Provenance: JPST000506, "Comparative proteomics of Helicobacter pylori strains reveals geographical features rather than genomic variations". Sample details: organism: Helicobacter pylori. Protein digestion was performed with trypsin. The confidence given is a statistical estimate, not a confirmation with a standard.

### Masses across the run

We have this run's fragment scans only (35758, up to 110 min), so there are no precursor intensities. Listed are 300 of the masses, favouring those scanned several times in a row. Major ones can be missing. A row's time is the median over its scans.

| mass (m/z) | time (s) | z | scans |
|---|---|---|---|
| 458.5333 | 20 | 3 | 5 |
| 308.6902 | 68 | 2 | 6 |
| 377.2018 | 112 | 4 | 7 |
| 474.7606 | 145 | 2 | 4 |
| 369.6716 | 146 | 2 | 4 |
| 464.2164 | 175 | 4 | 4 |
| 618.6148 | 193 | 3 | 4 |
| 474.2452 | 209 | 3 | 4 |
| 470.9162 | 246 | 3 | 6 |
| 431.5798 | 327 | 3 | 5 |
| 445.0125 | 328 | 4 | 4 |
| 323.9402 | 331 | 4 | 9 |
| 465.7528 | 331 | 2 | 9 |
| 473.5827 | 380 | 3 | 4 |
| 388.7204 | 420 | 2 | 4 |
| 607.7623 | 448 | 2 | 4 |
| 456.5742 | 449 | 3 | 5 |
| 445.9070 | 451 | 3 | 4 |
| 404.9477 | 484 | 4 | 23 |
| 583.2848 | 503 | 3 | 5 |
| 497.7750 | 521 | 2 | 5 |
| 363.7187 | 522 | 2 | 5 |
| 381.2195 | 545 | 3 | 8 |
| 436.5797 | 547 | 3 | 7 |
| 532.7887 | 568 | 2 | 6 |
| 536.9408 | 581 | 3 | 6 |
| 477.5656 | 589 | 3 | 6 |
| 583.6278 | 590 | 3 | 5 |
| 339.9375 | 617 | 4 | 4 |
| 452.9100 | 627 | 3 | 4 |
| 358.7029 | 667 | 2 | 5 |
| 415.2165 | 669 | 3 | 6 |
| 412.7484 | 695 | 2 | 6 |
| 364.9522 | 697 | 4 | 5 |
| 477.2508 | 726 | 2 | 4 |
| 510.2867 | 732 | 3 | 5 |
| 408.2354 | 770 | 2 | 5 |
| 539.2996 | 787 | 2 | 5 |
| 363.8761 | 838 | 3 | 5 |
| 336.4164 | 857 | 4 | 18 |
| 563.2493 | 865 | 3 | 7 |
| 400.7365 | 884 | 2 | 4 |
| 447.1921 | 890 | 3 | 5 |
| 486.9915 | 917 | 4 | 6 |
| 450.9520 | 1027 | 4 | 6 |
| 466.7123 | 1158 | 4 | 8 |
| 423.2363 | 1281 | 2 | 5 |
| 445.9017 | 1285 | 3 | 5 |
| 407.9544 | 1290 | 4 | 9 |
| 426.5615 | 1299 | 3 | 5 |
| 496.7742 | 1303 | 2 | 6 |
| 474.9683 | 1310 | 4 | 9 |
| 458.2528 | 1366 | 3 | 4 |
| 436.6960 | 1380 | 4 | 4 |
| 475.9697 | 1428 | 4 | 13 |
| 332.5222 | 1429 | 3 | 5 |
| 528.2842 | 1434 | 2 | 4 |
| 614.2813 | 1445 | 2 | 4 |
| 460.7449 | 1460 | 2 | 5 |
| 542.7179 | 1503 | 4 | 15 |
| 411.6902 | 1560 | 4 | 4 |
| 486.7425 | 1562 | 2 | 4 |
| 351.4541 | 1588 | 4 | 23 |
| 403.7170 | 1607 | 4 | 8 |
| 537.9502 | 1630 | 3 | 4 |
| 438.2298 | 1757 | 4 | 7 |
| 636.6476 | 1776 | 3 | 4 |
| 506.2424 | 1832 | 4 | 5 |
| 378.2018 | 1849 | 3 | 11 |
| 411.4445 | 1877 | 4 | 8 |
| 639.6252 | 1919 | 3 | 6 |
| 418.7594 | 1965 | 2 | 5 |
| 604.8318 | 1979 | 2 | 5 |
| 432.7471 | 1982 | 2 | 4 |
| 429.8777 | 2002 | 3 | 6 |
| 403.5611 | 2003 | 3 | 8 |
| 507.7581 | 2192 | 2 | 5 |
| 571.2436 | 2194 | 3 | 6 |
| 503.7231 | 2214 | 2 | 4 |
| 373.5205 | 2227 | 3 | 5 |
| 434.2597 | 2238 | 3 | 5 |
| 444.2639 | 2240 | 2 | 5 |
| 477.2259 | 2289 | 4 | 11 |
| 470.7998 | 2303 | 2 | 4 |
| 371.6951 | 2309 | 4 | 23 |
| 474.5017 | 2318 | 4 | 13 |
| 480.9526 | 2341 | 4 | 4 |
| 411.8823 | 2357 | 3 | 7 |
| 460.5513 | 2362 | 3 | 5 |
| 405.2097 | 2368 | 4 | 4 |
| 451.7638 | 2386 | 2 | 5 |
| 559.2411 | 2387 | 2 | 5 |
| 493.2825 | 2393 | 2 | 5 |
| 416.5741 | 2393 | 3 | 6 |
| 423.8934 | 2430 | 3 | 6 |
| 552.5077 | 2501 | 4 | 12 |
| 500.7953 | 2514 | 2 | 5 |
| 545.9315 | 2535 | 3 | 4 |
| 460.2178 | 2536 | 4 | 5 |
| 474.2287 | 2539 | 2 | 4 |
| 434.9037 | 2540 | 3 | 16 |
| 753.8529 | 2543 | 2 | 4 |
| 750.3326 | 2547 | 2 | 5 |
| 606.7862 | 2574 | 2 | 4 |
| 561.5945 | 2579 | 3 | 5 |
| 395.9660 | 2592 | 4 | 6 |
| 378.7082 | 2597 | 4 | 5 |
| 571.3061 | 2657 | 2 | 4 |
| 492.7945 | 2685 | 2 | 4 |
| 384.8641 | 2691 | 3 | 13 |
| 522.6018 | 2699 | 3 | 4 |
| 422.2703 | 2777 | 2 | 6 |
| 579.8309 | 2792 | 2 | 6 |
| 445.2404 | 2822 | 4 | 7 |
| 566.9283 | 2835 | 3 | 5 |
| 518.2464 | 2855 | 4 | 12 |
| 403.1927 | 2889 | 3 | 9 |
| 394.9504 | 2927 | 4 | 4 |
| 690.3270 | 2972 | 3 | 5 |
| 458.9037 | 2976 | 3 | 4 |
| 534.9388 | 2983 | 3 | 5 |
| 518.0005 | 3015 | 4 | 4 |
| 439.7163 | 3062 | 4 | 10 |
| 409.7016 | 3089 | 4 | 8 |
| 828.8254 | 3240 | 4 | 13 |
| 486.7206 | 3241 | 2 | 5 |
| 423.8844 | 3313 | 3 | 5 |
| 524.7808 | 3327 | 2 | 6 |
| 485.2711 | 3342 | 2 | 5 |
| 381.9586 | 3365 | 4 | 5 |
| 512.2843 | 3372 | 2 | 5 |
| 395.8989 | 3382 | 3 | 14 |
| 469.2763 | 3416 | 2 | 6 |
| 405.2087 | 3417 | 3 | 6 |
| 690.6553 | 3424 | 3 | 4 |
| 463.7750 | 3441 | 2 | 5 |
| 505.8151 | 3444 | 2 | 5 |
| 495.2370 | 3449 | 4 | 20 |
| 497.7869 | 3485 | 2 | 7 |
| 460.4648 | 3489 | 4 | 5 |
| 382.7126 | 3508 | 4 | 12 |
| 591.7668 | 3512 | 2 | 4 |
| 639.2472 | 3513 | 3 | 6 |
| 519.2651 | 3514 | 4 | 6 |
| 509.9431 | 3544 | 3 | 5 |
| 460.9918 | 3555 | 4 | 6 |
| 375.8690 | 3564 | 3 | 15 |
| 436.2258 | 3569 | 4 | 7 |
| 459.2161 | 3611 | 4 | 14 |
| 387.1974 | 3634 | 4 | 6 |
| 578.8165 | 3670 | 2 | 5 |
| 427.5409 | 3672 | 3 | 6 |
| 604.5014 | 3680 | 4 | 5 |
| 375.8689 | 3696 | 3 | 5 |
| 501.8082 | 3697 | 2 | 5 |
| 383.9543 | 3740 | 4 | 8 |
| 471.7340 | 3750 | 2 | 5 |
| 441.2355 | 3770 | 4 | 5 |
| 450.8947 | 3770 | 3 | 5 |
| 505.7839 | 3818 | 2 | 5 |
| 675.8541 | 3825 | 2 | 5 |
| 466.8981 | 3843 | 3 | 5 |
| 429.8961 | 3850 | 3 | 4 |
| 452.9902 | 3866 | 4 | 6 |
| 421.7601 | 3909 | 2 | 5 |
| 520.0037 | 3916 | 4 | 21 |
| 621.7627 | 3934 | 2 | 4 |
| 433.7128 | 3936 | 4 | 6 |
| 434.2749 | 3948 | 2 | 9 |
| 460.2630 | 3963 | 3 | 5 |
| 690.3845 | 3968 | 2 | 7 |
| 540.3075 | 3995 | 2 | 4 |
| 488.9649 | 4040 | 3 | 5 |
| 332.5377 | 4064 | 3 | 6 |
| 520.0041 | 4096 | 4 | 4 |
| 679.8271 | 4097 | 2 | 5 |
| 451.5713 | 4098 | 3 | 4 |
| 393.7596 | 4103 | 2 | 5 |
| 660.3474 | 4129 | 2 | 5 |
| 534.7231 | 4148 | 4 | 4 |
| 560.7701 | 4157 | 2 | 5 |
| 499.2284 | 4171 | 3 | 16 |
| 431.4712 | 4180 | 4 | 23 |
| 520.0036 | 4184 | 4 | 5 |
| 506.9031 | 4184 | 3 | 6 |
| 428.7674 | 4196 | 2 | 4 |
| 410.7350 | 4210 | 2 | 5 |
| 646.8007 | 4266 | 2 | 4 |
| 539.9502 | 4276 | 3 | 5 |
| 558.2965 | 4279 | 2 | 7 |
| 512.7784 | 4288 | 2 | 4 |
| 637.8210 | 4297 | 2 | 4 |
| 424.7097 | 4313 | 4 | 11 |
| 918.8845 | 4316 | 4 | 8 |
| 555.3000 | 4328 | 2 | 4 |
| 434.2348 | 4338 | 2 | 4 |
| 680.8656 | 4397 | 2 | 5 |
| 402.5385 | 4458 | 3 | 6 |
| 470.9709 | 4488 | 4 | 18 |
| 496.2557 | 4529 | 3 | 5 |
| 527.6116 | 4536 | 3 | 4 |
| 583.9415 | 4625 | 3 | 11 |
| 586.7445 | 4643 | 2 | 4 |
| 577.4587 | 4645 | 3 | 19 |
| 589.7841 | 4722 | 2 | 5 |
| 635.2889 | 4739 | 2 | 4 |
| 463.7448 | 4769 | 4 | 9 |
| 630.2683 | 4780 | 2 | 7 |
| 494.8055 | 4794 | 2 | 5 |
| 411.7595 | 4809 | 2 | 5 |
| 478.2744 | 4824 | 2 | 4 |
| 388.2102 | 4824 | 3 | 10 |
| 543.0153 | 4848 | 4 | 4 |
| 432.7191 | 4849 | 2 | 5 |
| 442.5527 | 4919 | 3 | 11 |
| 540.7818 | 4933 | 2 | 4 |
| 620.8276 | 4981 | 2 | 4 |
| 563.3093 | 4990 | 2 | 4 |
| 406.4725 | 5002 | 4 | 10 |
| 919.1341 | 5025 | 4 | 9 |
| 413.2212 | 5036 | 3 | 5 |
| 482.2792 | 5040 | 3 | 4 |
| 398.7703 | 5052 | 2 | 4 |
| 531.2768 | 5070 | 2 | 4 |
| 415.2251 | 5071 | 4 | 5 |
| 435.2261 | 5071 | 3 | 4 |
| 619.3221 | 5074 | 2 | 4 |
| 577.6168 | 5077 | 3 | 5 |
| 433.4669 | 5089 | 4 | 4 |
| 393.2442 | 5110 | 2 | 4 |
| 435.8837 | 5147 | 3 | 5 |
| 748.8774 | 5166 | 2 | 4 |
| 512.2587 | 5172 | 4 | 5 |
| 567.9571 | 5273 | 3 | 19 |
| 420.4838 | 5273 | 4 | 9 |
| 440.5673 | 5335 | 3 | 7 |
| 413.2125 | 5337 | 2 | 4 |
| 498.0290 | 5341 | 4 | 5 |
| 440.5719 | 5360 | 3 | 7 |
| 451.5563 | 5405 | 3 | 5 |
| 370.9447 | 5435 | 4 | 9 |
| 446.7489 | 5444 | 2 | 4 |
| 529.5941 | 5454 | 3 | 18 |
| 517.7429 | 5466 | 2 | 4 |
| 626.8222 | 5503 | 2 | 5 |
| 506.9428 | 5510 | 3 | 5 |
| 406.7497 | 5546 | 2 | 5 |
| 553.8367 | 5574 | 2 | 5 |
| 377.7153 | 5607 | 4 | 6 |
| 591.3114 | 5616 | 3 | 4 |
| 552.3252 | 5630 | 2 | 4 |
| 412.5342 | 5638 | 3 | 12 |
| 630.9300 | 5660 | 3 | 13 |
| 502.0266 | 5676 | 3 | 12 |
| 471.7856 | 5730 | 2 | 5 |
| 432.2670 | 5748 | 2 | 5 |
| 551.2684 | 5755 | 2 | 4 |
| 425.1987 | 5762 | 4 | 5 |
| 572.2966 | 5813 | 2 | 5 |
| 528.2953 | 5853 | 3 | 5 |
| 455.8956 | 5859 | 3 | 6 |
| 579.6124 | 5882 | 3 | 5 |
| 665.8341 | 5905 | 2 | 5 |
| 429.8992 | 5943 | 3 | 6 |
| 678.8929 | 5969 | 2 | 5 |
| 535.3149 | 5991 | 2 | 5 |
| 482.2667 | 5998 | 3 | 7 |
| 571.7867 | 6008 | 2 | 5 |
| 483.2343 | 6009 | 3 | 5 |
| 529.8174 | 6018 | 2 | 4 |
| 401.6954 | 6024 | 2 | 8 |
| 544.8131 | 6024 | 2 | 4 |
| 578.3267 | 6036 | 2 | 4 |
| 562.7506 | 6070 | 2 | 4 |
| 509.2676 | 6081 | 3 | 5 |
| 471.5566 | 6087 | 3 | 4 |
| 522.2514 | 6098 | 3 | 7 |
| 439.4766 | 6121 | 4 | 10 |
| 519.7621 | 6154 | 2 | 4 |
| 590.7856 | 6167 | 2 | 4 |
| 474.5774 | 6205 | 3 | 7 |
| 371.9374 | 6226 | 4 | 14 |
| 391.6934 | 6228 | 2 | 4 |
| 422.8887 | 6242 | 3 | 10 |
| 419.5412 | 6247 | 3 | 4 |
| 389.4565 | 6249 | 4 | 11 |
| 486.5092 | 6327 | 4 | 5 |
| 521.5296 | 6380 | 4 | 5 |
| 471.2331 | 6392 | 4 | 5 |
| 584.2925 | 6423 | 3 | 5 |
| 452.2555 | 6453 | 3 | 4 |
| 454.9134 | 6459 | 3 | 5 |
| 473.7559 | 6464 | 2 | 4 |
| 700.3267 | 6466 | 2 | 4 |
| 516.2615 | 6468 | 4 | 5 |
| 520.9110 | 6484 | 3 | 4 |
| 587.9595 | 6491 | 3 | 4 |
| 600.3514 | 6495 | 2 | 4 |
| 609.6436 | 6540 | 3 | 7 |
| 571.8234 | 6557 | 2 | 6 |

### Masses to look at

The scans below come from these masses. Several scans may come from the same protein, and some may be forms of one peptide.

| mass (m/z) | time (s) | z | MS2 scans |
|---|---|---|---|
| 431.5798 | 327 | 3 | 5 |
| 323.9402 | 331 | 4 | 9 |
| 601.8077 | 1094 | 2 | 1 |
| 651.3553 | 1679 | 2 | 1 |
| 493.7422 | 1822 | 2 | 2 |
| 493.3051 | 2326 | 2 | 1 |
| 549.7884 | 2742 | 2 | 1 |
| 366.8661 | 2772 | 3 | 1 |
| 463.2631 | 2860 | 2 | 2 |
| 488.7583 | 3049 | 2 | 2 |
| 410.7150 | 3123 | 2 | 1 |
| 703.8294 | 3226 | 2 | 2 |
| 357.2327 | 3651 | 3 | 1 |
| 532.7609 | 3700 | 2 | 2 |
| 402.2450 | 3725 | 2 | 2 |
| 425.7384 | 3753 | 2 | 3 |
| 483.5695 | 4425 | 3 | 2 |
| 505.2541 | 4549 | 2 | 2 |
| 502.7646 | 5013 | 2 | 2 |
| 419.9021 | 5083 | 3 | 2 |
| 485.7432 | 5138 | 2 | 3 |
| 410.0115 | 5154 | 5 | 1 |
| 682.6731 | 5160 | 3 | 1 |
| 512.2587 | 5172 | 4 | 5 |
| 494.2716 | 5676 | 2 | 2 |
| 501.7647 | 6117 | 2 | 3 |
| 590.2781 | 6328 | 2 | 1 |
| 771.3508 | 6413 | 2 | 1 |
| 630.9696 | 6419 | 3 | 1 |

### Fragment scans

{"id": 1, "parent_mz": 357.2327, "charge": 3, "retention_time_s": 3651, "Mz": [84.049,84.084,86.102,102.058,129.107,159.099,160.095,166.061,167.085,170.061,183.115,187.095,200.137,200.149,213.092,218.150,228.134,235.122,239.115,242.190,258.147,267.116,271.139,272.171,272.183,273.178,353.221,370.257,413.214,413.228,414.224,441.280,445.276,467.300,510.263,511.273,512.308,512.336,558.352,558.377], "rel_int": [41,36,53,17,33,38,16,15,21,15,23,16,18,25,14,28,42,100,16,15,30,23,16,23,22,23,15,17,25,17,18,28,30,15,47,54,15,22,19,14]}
Rank 1: VKIRQNLAK
P(correct): 85%
Lower-ranked matches: none close
What each peak is: y4 (445.276) | y2 (218.150) | y2-H2O (200.137)

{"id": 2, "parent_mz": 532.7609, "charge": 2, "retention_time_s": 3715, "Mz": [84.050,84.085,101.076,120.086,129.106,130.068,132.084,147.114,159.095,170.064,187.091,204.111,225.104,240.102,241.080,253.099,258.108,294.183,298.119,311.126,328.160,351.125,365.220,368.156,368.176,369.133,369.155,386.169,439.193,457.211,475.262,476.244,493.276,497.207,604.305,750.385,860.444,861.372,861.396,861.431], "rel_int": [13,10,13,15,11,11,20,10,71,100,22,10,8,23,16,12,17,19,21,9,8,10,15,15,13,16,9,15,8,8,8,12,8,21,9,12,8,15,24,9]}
Rank 1: WQEQQAFK
P(correct): 99%
Lower-ranked matches: none close
What each peak is: W immonium (159.095) | b2-NH3 (298.119) | y2 (294.183) | y3 (365.220) | y6 (750.385) | y1 (147.114) | y5-NH3 (604.305) | y7-H2O (860.444) | y4 (493.276)

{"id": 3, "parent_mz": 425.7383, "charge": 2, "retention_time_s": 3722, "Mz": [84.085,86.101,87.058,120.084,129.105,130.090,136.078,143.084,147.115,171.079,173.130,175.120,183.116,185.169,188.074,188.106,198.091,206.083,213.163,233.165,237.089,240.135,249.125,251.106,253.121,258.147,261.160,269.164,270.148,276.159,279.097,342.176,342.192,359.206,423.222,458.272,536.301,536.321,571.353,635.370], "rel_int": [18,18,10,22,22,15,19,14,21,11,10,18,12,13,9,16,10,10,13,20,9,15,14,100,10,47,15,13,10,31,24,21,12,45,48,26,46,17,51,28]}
Rank 1: NTVLFEK
P(correct): 98%
Lower-ranked matches: none close
What each peak is: y3 (423.222) | y2-H2O (258.147) | y4 (536.301) | y2 (276.159) | y5 (635.370) | F immonium (120.084) | y1 (147.115) | a2 (188.106) | b2-H2O (198.091)

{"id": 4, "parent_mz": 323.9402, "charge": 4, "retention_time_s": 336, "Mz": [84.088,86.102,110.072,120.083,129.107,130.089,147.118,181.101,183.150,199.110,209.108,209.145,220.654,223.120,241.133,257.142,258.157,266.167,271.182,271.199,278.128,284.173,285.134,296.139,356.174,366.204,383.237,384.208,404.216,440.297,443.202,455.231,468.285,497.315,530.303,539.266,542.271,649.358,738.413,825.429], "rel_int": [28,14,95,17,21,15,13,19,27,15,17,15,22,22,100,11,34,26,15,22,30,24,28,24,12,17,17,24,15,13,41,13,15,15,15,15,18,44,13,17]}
Rank 1: TRPLSAHFVHK
P(correct): 98%
Lower-ranked matches: none close
What each peak is: b2-NH3 (241.133) | H immonium (110.072) | SAHF internal (443.202) | b2 (258.157) | HF internal (285.134) | y2 (284.173) | F immonium (120.083) | y3-NH3 (366.204) | y3 (383.237) | y7 (825.429) | b4 (468.285) | y4 (530.303) | y1-NH3 (130.089) | y7-H2O^2 (404.216) | y6 (738.413) | a4 (440.297) | y4-NH3^2 (257.142)

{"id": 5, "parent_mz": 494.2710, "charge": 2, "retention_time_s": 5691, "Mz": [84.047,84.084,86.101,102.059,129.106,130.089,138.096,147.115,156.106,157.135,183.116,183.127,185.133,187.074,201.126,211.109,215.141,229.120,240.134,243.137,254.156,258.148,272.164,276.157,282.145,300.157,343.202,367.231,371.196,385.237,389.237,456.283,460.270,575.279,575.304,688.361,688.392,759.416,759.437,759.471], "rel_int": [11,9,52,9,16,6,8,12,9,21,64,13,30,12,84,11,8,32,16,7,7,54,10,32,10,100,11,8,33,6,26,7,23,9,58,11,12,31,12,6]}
Rank 1: EVALDAIEK
P(correct): 99%
Lower-ranked matches: none close
What each peak is: b3 (300.157) | a2 (201.126) | y5 (575.304) | y2-H2O (258.148) | ALDA internal (371.196) | b2 (229.120) | y2 (276.157) | y7 (759.416) | y3 (389.237) | y4 (460.270) | y1 (147.115) | y6 (688.392) | DA internal (187.074) | b2-H2O (211.109) | a3 (272.164) | b3-H2O (282.145) | IE-CO internal (215.141) | IE internal (243.137)

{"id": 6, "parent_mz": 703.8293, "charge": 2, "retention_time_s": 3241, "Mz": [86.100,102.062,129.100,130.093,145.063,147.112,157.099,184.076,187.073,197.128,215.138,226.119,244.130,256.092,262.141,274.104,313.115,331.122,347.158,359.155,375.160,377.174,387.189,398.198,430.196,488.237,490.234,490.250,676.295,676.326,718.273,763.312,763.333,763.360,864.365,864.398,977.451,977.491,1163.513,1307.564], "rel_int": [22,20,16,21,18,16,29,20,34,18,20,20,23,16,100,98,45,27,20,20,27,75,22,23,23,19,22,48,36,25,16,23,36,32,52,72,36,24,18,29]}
Rank 1: VGSGEITSGEIDDK
P(correct): 99%
Lower-ranked matches: none close
What each peak is: y2 (262.141) | SGE internal (274.104) | y3 (377.174) | y8 (864.398) | y4 (490.250) | y7 (763.333) | GE internal (187.073) | b2 (157.099) | y6 (676.326) | y9 (977.491) | b3 (244.130) | b5 (430.196) | SGEI internal (387.189) | b3-H2O (226.119) | y3-H2O (359.155) | IT internal (215.138) | GS internal (145.063) | IT-H2O internal (197.128) | y1 (147.112) | a2 (129.100)

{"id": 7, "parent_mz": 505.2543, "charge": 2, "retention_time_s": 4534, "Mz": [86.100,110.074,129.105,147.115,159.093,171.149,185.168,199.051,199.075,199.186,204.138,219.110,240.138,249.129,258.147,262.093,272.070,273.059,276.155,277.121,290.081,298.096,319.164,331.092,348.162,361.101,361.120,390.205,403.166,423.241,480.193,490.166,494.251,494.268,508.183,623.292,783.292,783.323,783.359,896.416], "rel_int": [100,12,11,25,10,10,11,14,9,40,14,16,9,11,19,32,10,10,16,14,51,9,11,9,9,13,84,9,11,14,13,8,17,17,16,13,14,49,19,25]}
Rank 1: IIC(+57.02)EAFEK
P(correct): 99%
Lower-ranked matches: none close
What each peak is: C(+57.02)EA internal (361.120) | y6 (783.323) | y1 (147.115) | y7 (896.416) | y2-H2O (258.147) | y4 (494.268) | y2 (276.155) | C(+57.02)EAF internal (508.183) | y5 (623.292) | IC(+57.02)E internal (403.166)

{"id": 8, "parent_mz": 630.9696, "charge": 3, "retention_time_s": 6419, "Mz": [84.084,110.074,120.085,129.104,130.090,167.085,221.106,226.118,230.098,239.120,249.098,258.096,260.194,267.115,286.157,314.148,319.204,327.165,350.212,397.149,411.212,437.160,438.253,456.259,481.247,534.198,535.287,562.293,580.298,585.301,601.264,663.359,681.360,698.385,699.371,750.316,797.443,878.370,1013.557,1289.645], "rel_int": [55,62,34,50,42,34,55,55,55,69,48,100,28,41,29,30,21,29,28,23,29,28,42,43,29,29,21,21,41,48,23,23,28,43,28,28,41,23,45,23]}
Rank 1: TN(+0.98)KPC(+57.02)FESEVLEHTAK
P(correct): 75%
Lower-ranked matches: TNKPC(+57.02)FESEVLEHTAK as its M+1 isotope (confidence 10%)
What each peak is for the first candidate: H immonium (110.074) | y5 (585.301) | y4 (456.259) | y6 (698.385) | y4-H2O (438.253) | y7 (797.443) | b3-H2O (327.165) | y6-NH3 (681.360) | y11 (1289.645) | b7 (878.370)

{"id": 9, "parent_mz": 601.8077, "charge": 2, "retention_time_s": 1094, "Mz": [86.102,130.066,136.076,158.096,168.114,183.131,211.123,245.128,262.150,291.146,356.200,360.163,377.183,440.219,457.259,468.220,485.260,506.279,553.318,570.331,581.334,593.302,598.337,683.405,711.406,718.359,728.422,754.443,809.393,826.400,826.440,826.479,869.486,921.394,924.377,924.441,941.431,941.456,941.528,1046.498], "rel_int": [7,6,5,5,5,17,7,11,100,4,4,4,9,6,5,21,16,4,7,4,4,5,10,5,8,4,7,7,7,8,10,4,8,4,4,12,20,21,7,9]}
Rank 1: RAQELLDDSR
P(correct): 99%
Lower-ranked matches: none close
What each peak is: y2 (262.150) | b8 (941.456) | b4-NH3 (468.220) | b8-NH3 (924.441) | y2-NH3 (245.128) | b5 (598.337) | b7 (826.440) | y3 (377.183) | y9 (1046.498) | b6 (711.406) | b2-NH3 (211.123) | b7-NH3 (809.393) | parent-NH3^2 (593.302) | a5 (570.331) | b3 (356.200) | y6 (718.359)

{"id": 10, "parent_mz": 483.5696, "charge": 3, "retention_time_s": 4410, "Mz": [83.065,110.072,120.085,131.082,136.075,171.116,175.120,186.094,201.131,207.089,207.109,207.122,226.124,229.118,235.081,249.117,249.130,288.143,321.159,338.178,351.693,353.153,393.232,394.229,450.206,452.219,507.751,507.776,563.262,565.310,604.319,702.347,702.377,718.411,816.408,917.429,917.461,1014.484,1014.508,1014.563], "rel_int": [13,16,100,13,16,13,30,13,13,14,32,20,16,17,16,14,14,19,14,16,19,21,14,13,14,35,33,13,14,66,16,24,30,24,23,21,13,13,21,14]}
Rank 1: ASFEPTNHINYR
P(correct): 99%
Lower-ranked matches: none close
What each peak is: y4 (565.310) | y3 (452.219) | y8^2 (507.751) | y5 (702.377) | y1 (175.120) | y6 (816.408) | y8 (1014.508) | y5^2 (351.693) | H immonium (110.072) | y2 (338.178) | Y immonium (136.075) | y2-NH3 (321.159) | PTNH internal (450.206) | y7 (917.461) | a2 (131.082)

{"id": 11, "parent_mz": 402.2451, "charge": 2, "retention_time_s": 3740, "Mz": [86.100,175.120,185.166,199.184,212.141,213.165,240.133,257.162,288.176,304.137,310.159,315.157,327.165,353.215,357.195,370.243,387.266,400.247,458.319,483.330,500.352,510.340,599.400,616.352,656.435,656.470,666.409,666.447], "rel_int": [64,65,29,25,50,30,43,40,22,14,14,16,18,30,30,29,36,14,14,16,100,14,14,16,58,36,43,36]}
Rank 1: M(+15.99)GVLIVR
P(correct): 99%
Lower-ranked matches: none close
What each peak is: y4 (500.352) | y1 (175.120) | y6 (656.435) | b3-CH4SO (240.133) | y2-NH3 (257.162) | y3 (387.266) | b4-CH4SO (353.215) | y3-NH3 (370.243) | y4-NH3 (483.330) | b3 (304.137)

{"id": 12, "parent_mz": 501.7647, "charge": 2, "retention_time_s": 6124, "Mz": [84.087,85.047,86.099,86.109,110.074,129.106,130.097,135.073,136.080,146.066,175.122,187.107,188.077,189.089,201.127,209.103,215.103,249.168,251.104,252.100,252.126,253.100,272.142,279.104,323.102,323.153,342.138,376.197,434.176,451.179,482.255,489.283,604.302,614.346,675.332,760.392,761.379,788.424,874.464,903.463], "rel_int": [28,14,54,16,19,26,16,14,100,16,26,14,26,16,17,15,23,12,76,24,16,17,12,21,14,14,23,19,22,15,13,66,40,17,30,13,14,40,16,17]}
Rank 1: VDIADLSNR
P(correct): 99%
Lower-ranked matches: none close
What each peak is: y4 (489.283) | L/I immonium (86.099) | y5 (604.302) | y7 (788.424) | y6 (675.332) | y1 (175.122) | b2 (215.103) | y3 (376.197) | y8 (903.463) | a2 (187.107)

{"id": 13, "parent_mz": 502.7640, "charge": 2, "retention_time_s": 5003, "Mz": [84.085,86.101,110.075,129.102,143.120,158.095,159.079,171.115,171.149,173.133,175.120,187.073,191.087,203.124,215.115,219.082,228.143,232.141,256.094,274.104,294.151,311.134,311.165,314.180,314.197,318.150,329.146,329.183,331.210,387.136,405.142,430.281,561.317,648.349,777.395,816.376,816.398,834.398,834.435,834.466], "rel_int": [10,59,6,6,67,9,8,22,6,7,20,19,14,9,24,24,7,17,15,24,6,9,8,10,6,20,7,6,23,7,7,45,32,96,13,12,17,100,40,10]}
Rank 1: GLGESMVVGR
P(correct): 99%
Lower-ranked matches: none close
What each peak is: y8 (834.398) | y6 (648.349) | a2 (143.120) | y4 (430.281) | y5 (561.317) | y2-NH3 (215.115) | GES internal (274.104) | SM internal (219.082) | y3 (331.210) | b2 (171.115) | SMV internal (318.150) | y1 (175.120) | GE internal (187.073) | y8-H2O (816.398) | y2 (232.141) | GES-H2O internal (256.094) | SM-CO internal (191.087) | y7 (777.395) | y3-NH3 (314.180) | y1-NH3 (158.095) | GESM internal (405.142)

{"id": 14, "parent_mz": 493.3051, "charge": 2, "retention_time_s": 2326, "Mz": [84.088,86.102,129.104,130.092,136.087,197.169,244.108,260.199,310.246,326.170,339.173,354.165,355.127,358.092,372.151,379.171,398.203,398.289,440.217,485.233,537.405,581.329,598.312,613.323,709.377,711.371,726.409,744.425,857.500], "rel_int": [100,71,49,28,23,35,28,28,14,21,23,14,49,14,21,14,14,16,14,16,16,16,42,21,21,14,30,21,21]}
Rank 1: KLQENLLK
P(correct): 65%
Lower-ranked matches: KLNLQEIK (confidence 30%)
What each peak is for the first candidate: b6 (726.409) | y2 (260.199) | y7 (857.500) | b5 (613.323) | b6-NH3 (709.377) | y6 (744.425)

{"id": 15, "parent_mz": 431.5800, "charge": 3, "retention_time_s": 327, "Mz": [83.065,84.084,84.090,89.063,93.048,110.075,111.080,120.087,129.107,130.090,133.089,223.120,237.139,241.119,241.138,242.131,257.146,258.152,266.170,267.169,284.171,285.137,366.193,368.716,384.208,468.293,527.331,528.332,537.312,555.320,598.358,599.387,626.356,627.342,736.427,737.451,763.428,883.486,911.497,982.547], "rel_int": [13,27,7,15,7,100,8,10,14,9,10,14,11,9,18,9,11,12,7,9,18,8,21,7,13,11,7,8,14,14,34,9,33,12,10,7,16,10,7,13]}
The same neutral mass as scan 4, at another charge and at about the same time. The peaks in common include that scan's b2, b4 and y2.
Rank 1: TRPLSAHFVHK
P(correct): 99%
Lower-ranked matches: none close
What each peak is: b6 (626.356) | y2 (284.171) | b7 (763.428) | b5-H2O (537.312) | b5 (555.320) | b2 (258.152) | y4-NH3^2 (257.146) | b4 (468.293) | a5 (527.331)

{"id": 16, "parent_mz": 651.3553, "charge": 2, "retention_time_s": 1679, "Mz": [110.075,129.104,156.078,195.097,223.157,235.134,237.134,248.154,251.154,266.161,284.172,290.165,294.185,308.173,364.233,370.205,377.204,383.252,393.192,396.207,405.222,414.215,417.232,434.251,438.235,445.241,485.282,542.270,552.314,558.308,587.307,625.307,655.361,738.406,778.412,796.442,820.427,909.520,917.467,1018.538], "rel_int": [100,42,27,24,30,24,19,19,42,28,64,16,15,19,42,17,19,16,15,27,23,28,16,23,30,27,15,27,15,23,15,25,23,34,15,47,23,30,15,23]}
Rank 1: TPGHLHLYVHK
P(correct): 90%
Lower-ranked matches: none close
What each peak is: y2 (284.172) | y6 (796.442) | LHL internal (364.233) | b7-H2O (738.406) | y7 (909.520) | HLY internal (414.215) | y2-H2O (266.161) | PGHL internal (405.222) | b9 (1018.538) | GHL internal (308.173) | b4 (393.192) | y9^2 (552.314)

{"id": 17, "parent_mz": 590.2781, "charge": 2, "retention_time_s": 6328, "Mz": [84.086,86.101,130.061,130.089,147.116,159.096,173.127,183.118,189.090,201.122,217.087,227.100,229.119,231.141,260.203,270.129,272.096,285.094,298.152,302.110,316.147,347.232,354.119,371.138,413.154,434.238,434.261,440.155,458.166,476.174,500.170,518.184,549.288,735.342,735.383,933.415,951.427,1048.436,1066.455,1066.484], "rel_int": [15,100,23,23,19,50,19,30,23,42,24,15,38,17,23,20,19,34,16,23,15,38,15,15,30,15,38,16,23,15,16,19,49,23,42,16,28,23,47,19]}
Rank 1: IDSEWDSSIK
P(correct): 99%
Lower-ranked matches: none close
What each peak is: y5 (549.288) | y9 (1066.455) | a2 (201.122) | b2 (229.119) | y3 (347.232) | y4 (434.261) | y8 (951.427) | DSEW internal (518.184) | y8-H2O (933.415) | b3 (316.147) | WDSS internal (476.174)

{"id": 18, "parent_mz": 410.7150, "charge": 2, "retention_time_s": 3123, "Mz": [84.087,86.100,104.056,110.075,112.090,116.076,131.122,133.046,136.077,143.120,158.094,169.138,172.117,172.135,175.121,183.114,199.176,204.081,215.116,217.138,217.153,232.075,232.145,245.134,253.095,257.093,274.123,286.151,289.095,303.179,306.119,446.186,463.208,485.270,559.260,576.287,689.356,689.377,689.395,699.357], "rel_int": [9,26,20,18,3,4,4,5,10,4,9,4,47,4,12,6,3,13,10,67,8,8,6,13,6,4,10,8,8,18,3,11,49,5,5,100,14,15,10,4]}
Rank 1: MLLC(+57.02)AGR
P(correct): 99%
Lower-ranked matches: none close
What each peak is: y5 (576.287) | a2 (217.138) | y4 (463.208) | y3 (303.179) | y6 (689.377) | C(+57.02)A-CO internal (204.081) | b2 (245.134) | y1 (175.121) | y4-NH3 (446.186) | LC(+57.02) internal (274.123) | y2-NH3 (215.116) | y1-NH3 (158.094) | C(+57.02)AG internal (289.095) | C(+57.02)A internal (232.075) | y3-NH3 (286.151) | y2 (232.145) | y5-NH3 (559.260)

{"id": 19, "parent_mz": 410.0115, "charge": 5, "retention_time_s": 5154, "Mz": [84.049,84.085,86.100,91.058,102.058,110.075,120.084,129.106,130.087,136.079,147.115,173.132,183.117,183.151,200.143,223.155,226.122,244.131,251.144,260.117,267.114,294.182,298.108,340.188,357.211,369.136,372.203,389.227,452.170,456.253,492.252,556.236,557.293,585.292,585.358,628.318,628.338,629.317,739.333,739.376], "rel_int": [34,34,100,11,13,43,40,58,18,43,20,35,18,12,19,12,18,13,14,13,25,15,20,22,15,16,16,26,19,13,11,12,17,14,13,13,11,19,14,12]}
Rank 1: RTNKPC(+57.02)FESEVLEHTAK
P(correct): 90%
Lower-ranked matches: none close
What each peak is: y1 (147.115) | y1-NH3 (130.087) | b3 (372.203) | y5 (585.292) | y4 (456.253) | b6-H2O (739.376)

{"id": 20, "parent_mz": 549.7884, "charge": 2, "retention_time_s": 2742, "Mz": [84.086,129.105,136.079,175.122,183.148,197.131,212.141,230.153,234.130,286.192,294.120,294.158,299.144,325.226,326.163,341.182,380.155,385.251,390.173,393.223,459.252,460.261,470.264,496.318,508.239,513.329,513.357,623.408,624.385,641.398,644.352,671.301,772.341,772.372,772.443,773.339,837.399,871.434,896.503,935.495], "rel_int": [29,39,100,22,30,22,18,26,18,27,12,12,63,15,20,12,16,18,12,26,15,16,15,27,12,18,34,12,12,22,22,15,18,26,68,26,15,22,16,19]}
Rank 1: YYMQPLRK
P(correct): 98%
Lower-ranked matches: none close
What each peak is: y6 (772.443) | a2 (299.144) | y4 (513.357) | y2-NH3 (286.192) | y4-NH3 (496.318) | y5 (641.398) | y7 (935.495) | y5-NH3 (624.385)

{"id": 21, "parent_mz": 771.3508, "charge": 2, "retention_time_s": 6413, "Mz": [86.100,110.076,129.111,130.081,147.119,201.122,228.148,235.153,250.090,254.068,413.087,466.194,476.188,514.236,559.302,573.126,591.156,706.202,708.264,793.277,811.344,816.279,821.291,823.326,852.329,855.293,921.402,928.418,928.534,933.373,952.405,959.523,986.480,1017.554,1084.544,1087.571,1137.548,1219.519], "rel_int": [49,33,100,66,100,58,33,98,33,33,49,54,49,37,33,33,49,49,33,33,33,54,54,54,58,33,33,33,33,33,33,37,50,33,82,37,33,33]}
Rank 1: unidentified

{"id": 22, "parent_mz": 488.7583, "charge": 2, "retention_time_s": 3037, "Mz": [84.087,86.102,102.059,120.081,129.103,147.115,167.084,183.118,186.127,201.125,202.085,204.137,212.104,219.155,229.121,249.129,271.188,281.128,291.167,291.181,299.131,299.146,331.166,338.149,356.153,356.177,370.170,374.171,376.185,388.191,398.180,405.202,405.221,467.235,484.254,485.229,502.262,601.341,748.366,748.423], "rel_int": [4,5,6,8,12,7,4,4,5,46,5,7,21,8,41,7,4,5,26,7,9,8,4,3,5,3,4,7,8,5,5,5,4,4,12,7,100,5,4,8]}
Rank 1: VEFVPNSGK
P(correct): 99%
Lower-ranked matches: none close
What each peak is: y5 (502.262) | a2 (201.125) | b2 (229.121) | y3 (291.167) | PN internal (212.104) | y5-H2O (484.254) | y1-H2O (129.103) | F immonium (120.081) | b3 (376.185) | y2 (204.137) | y5-NH3 (485.229) | y1 (147.115) | y6 (601.341) | y4-NH3 (388.191) | NS internal (202.085) | y4 (405.202)

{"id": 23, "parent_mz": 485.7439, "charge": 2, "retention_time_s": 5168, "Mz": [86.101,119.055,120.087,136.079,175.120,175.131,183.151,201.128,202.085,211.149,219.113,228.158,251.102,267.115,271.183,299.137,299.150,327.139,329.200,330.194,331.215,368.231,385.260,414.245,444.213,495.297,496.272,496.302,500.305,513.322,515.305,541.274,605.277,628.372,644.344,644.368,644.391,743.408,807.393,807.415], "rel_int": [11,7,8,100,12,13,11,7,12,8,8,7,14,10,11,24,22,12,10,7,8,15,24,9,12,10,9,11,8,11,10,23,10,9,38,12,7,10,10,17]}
Compared with scan 20, this peptide measures about 128.09 Da lighter. Shifted by that mass: that scan's y4 to 385.260 (y3 here), y5 to 513.322 (y4 here), y6 to 644.344 (y5 here), y7 to 807.415 (y6 here).
Rank 1: YYMQPLR
P(correct): 99%
Lower-ranked matches: none close
What each peak is: Y immonium (136.079) | y5 (644.344) | a2 (299.137) | y3 (385.260) | y6 (807.415) | y3-NH3 (368.231) | y1 (175.120) | b2 (327.139) | y4-NH3 (496.302) | y4 (513.322) | y2-NH3 (271.183)

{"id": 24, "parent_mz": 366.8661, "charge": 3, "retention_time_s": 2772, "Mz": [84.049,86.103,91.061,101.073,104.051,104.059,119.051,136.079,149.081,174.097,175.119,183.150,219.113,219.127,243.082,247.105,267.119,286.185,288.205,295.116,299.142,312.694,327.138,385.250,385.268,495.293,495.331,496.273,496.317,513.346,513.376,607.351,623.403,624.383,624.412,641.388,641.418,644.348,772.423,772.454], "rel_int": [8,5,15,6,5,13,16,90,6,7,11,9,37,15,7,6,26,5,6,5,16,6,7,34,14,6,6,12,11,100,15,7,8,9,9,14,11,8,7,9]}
Compared with scan 23, the neutral mass is about 128.10 Da heavier. Shared peaks include scan 23's b2. Moved by the same mass: scan 23's y4 to 641.418 (y5 here), y5 to 772.454 (y6 here).
Rank 1: YYMQPLRK
P(correct): 90%
Lower-ranked matches: none close
What each peak is: y4 (513.346) | a2 (299.142) | y5 (641.418) | y4-NH3 (496.317) | y5-NH3 (624.383) | y6 (772.454) | b2 (327.138) | y5-NH3^2 (312.694) | M immonium (104.051) | y2-NH3 (286.185)

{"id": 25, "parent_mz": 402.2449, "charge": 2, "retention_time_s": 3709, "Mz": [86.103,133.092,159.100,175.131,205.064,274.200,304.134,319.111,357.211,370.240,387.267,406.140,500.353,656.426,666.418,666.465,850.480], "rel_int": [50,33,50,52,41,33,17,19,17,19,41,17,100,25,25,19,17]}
Same precursor as scan 11. The peaks in common include scan 11's b3, y3 and y4.
Rank 1: M(+15.99)GVLIVR
P(correct): 98%
Lower-ranked matches: none close
What each peak is: y4 (500.353) | b2 (205.064) | y3 (387.267) | y3-NH3 (370.240) | b3 (304.134)

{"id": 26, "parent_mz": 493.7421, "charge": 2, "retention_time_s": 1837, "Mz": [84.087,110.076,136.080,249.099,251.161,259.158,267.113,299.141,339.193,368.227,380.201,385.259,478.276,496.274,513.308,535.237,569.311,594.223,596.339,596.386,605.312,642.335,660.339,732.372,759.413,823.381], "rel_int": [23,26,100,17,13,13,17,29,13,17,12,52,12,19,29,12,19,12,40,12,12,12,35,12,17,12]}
Rank 1: YYM(+15.99)QPLR
P(correct): 98%
Lower-ranked matches: none close
What each peak is: y3 (385.259) | y5 (660.339) | a2 (299.141) | y4 (513.308) | y3-NH3 (368.227) | y6-CH4SO (759.413)

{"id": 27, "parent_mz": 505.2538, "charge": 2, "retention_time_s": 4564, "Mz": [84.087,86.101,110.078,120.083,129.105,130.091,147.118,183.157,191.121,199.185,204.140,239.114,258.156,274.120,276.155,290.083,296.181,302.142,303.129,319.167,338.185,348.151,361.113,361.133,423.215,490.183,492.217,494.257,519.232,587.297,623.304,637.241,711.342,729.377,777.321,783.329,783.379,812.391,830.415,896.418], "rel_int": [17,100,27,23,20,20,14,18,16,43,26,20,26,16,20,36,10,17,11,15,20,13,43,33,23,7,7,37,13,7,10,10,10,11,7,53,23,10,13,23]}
The same precursor as scan 7. Shared peaks include scan 7's y2, y4, y5, y6 and y7.
Rank 1: IIC(+57.02)EAFEK
P(correct): 99%
Lower-ranked matches: none close
What each peak is: y6 (783.329) | y4 (494.257) | F immonium (120.083) | y7 (896.418) | y2 (276.155) | y5 (623.304) | b5 (587.297)

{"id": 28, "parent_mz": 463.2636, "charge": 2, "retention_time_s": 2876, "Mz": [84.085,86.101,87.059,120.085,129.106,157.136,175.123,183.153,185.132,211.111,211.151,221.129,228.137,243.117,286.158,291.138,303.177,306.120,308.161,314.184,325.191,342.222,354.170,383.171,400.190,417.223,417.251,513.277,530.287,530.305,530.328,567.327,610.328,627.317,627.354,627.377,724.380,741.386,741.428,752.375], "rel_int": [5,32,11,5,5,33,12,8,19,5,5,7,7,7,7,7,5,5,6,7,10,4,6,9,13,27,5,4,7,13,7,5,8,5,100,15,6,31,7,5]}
Rank 1: ALNPLNQR
P(correct): 99%
Lower-ranked matches: none close
What each peak is: y5 (627.354) | a2 (157.136) | y6 (741.386) | y3 (417.223) | b2 (185.132) | y4 (530.305) | y3-NH3 (400.190) | y5-NH3 (610.328) | y5^2 (314.184) | y6-NH3 (724.380) | y2 (303.177) | y4-NH3 (513.277)

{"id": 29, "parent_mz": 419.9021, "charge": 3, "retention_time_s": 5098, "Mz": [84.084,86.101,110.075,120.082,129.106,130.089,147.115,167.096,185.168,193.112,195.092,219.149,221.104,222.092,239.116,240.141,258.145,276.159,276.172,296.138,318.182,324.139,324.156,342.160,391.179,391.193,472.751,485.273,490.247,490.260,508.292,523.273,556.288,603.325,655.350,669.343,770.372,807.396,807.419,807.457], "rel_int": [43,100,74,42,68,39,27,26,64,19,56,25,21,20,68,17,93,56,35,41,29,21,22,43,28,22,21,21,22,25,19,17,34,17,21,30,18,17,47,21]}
Rank 1: VITHGFIVDEK
P(correct): 99%
Lower-ranked matches: none close
What each peak is: y2-H2O (258.145) | a2 (185.168) | y2 (276.159) | y7 (807.419) | F immonium (120.082) | b10^2 (556.288) | y3 (391.179) | y1 (147.115) | y4 (490.247) | y8^2 (472.751) | b6 (655.350) | b5 (508.292) | y5 (603.325) | y9^2 (523.273)

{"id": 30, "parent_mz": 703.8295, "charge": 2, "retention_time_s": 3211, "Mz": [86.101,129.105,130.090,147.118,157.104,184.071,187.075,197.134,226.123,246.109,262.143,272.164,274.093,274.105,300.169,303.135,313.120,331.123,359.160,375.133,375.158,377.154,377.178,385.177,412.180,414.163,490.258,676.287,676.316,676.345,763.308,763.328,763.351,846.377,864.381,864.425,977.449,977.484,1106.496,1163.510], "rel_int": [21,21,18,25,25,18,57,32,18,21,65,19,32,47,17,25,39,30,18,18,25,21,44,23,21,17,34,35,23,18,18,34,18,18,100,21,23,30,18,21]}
Same precursor as scan 6. Shared peaks include scan 6's y2, y4, y6, y7, y8 and y9.
Rank 1: VGSGEITSGEIDDK
P(correct): 90%
Lower-ranked matches: none close
What each peak is: y8 (864.381) | y2 (262.143) | SGE internal (274.105) | y4 (490.258) | y9 (977.484) | y6 (676.316) | b5-H2O (412.180) | a2 (129.105) | TSG internal (246.109) | b3-H2O (226.123) | y8-H2O (846.377) | y3-H2O (359.160) | y7 (763.351)

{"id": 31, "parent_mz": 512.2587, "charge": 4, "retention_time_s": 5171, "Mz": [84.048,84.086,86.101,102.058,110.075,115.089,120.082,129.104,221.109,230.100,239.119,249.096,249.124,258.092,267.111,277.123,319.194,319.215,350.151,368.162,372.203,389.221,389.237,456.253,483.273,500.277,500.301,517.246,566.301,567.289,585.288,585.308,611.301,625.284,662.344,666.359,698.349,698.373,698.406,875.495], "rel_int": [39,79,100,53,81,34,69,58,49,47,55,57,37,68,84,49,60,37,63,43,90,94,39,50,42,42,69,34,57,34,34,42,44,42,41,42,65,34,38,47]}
Rank 1: RTNKPC(+57.02)FESEVLEHTAK
P(correct): 55%
Lower-ranked matches: RTNKPC(+57.02)FESEVLEHATK (confidence 45%)
What each peak is for the first candidate: b3 (372.203) | F immonium (120.082) | b4 (500.301) | y3 (319.194) | y1-H2O (129.104) | y4 (456.253) | b10^2 (625.284) | b4-NH3 (483.273) | y5 (585.308) | b8^2 (517.246) | y5-H2O (567.289) | y6 (698.373)

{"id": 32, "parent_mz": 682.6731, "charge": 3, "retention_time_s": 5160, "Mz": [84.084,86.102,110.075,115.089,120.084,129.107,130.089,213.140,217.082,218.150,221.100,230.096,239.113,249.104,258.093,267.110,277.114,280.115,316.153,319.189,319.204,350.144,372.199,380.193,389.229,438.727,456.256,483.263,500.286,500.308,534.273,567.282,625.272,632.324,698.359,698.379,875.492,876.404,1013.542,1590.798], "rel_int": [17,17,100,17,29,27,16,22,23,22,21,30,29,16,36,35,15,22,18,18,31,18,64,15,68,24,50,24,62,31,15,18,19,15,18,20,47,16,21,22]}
Rank 1: RTNKPC(+57.02)FESEVLEHTAK
P(correct): 85%
Lower-ranked matches: RTNKPC(+57.02)FESEVLEHATK (confidence 5%)
What each peak is for the first candidate: b3 (372.199) | b4 (500.286) | y4 (456.256) | y3 (319.204) | F immonium (120.084) | b4-NH3 (483.263) | y2 (218.150) | y9 (1013.542) | y6 (698.379) | SEV internal (316.153) | y5-H2O (567.282) | LEH internal (380.193)

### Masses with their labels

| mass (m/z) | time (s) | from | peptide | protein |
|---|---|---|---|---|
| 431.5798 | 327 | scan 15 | TRPLSAHFVHK | carbonic anhydrase (A0AB36KE54) |
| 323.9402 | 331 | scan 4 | TRPLSAHFVHK | carbonic anhydrase (A0AB36KE54) |
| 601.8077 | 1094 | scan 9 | RAQELLDDSR | Probable L-asparaginase (A0A438PV41) |
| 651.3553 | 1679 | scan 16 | TPGHLHLYVHK | DUF1882 domain-containing protein (A0A1A9H603) |
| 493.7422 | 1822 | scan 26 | YYM(+15.99)QPLR | Probable L-asparaginase (A0A438PV41) |
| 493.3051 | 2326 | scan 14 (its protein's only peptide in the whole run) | KLQENLLK (uncertain) | Uncharacterized protein (A0A2T6VFZ8), if the peptide is right (rests on one peptide) |
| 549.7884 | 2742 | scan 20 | YYMQPLRK | Probable L-asparaginase (A0A438PV41) |
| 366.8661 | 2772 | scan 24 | YYMQPLRK | Probable L-asparaginase (A0A438PV41) |
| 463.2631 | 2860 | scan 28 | ALNPLNQR | ileS |
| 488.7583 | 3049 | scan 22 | VEFVPNSGK | ileS |
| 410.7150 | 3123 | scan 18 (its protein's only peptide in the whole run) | MLLC(+57.02)AGR | Purine-nucleoside phosphorylase (A0A7K1NZK8) (rests on one peptide) |
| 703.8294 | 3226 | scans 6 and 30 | VGSGEITSGEIDDK | a variant or close relative of Probable L-asparaginase (A0A438PV41) |
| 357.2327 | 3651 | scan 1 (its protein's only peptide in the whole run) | VKIRQNLAK | DEAD/DEAH box helicase (A0A3N5D7K5) (rests on one peptide) |
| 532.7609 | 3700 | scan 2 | WQEQQAFK | ileS |
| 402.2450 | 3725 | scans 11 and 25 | M(+15.99)GVLIVR | a variant or close relative of Probable L-asparaginase (A0A438PV41) |
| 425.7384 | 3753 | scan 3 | NTVLFEK | a variant or close relative of trxB |
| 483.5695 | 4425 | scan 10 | ASFEPTNHINYR | carbonic anhydrase (A0AB36KE54) |
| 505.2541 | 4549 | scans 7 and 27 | IIC(+57.02)EAFEK | Cytosine-specific methyltransferase (A0AB36KI22) |
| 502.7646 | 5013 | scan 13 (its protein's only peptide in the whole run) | GLGESMVVGR | Aminodeoxychorismate/anthranilate synthase component II (A0A2A6WNI2) (rests on one peptide) |
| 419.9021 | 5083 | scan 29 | VITHGFIVDEK | ileS |
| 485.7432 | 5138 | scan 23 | YYMQPLR | Probable L-asparaginase (A0A438PV41) |
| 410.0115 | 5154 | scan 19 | RTNKPC(+57.02)FESEVLEHTAK | ileS |
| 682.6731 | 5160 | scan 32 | RTNKPC(+57.02)FESEVLEHTAK | ileS |
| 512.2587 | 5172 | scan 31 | RTNKPC(+57.02)FESEVLEHTAK (uncertain) | ileS, if the peptide is right |
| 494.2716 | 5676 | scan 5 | EVALDAIEK | ileS |
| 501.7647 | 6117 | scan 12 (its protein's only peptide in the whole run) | VDIADLSNR | NYN domain-containing protein (A0A0B2ENM6) (rests on one peptide) |
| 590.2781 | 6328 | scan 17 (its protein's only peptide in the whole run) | IDSEWDSSIK | cmoB (rests on one peptide) |
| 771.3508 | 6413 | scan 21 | unknown | - |
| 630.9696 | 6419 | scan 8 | TN(+0.98)KPC(+57.02)FESEVLEHTAK (uncertain) | ileS |

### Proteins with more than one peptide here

- Scans 2, 5, 8, 19, 22, 28, 29 and 32: 7 peptides of Isoleucine--tRNA ligase (ileS, A0AAE7P5F0). These scans cover residues 32-39, 297-304, 436-453, 485-501 and 597-607 of its 920 residues. Scan 31 may belong here too.
- Scans 4, 10 and 15: 2 peptides of carbonic anhydrase (B0X41_06395, A0AB36KE54). These scans cover residues 89-100 and 123-133 of its 247 residues.
- Scans 6, 9, 11, 20, 23, 24, 25, 26 and 30: 5 peptides of Probable L-asparaginase (ECC12_03450, A0A438PV41) or of its close relatives.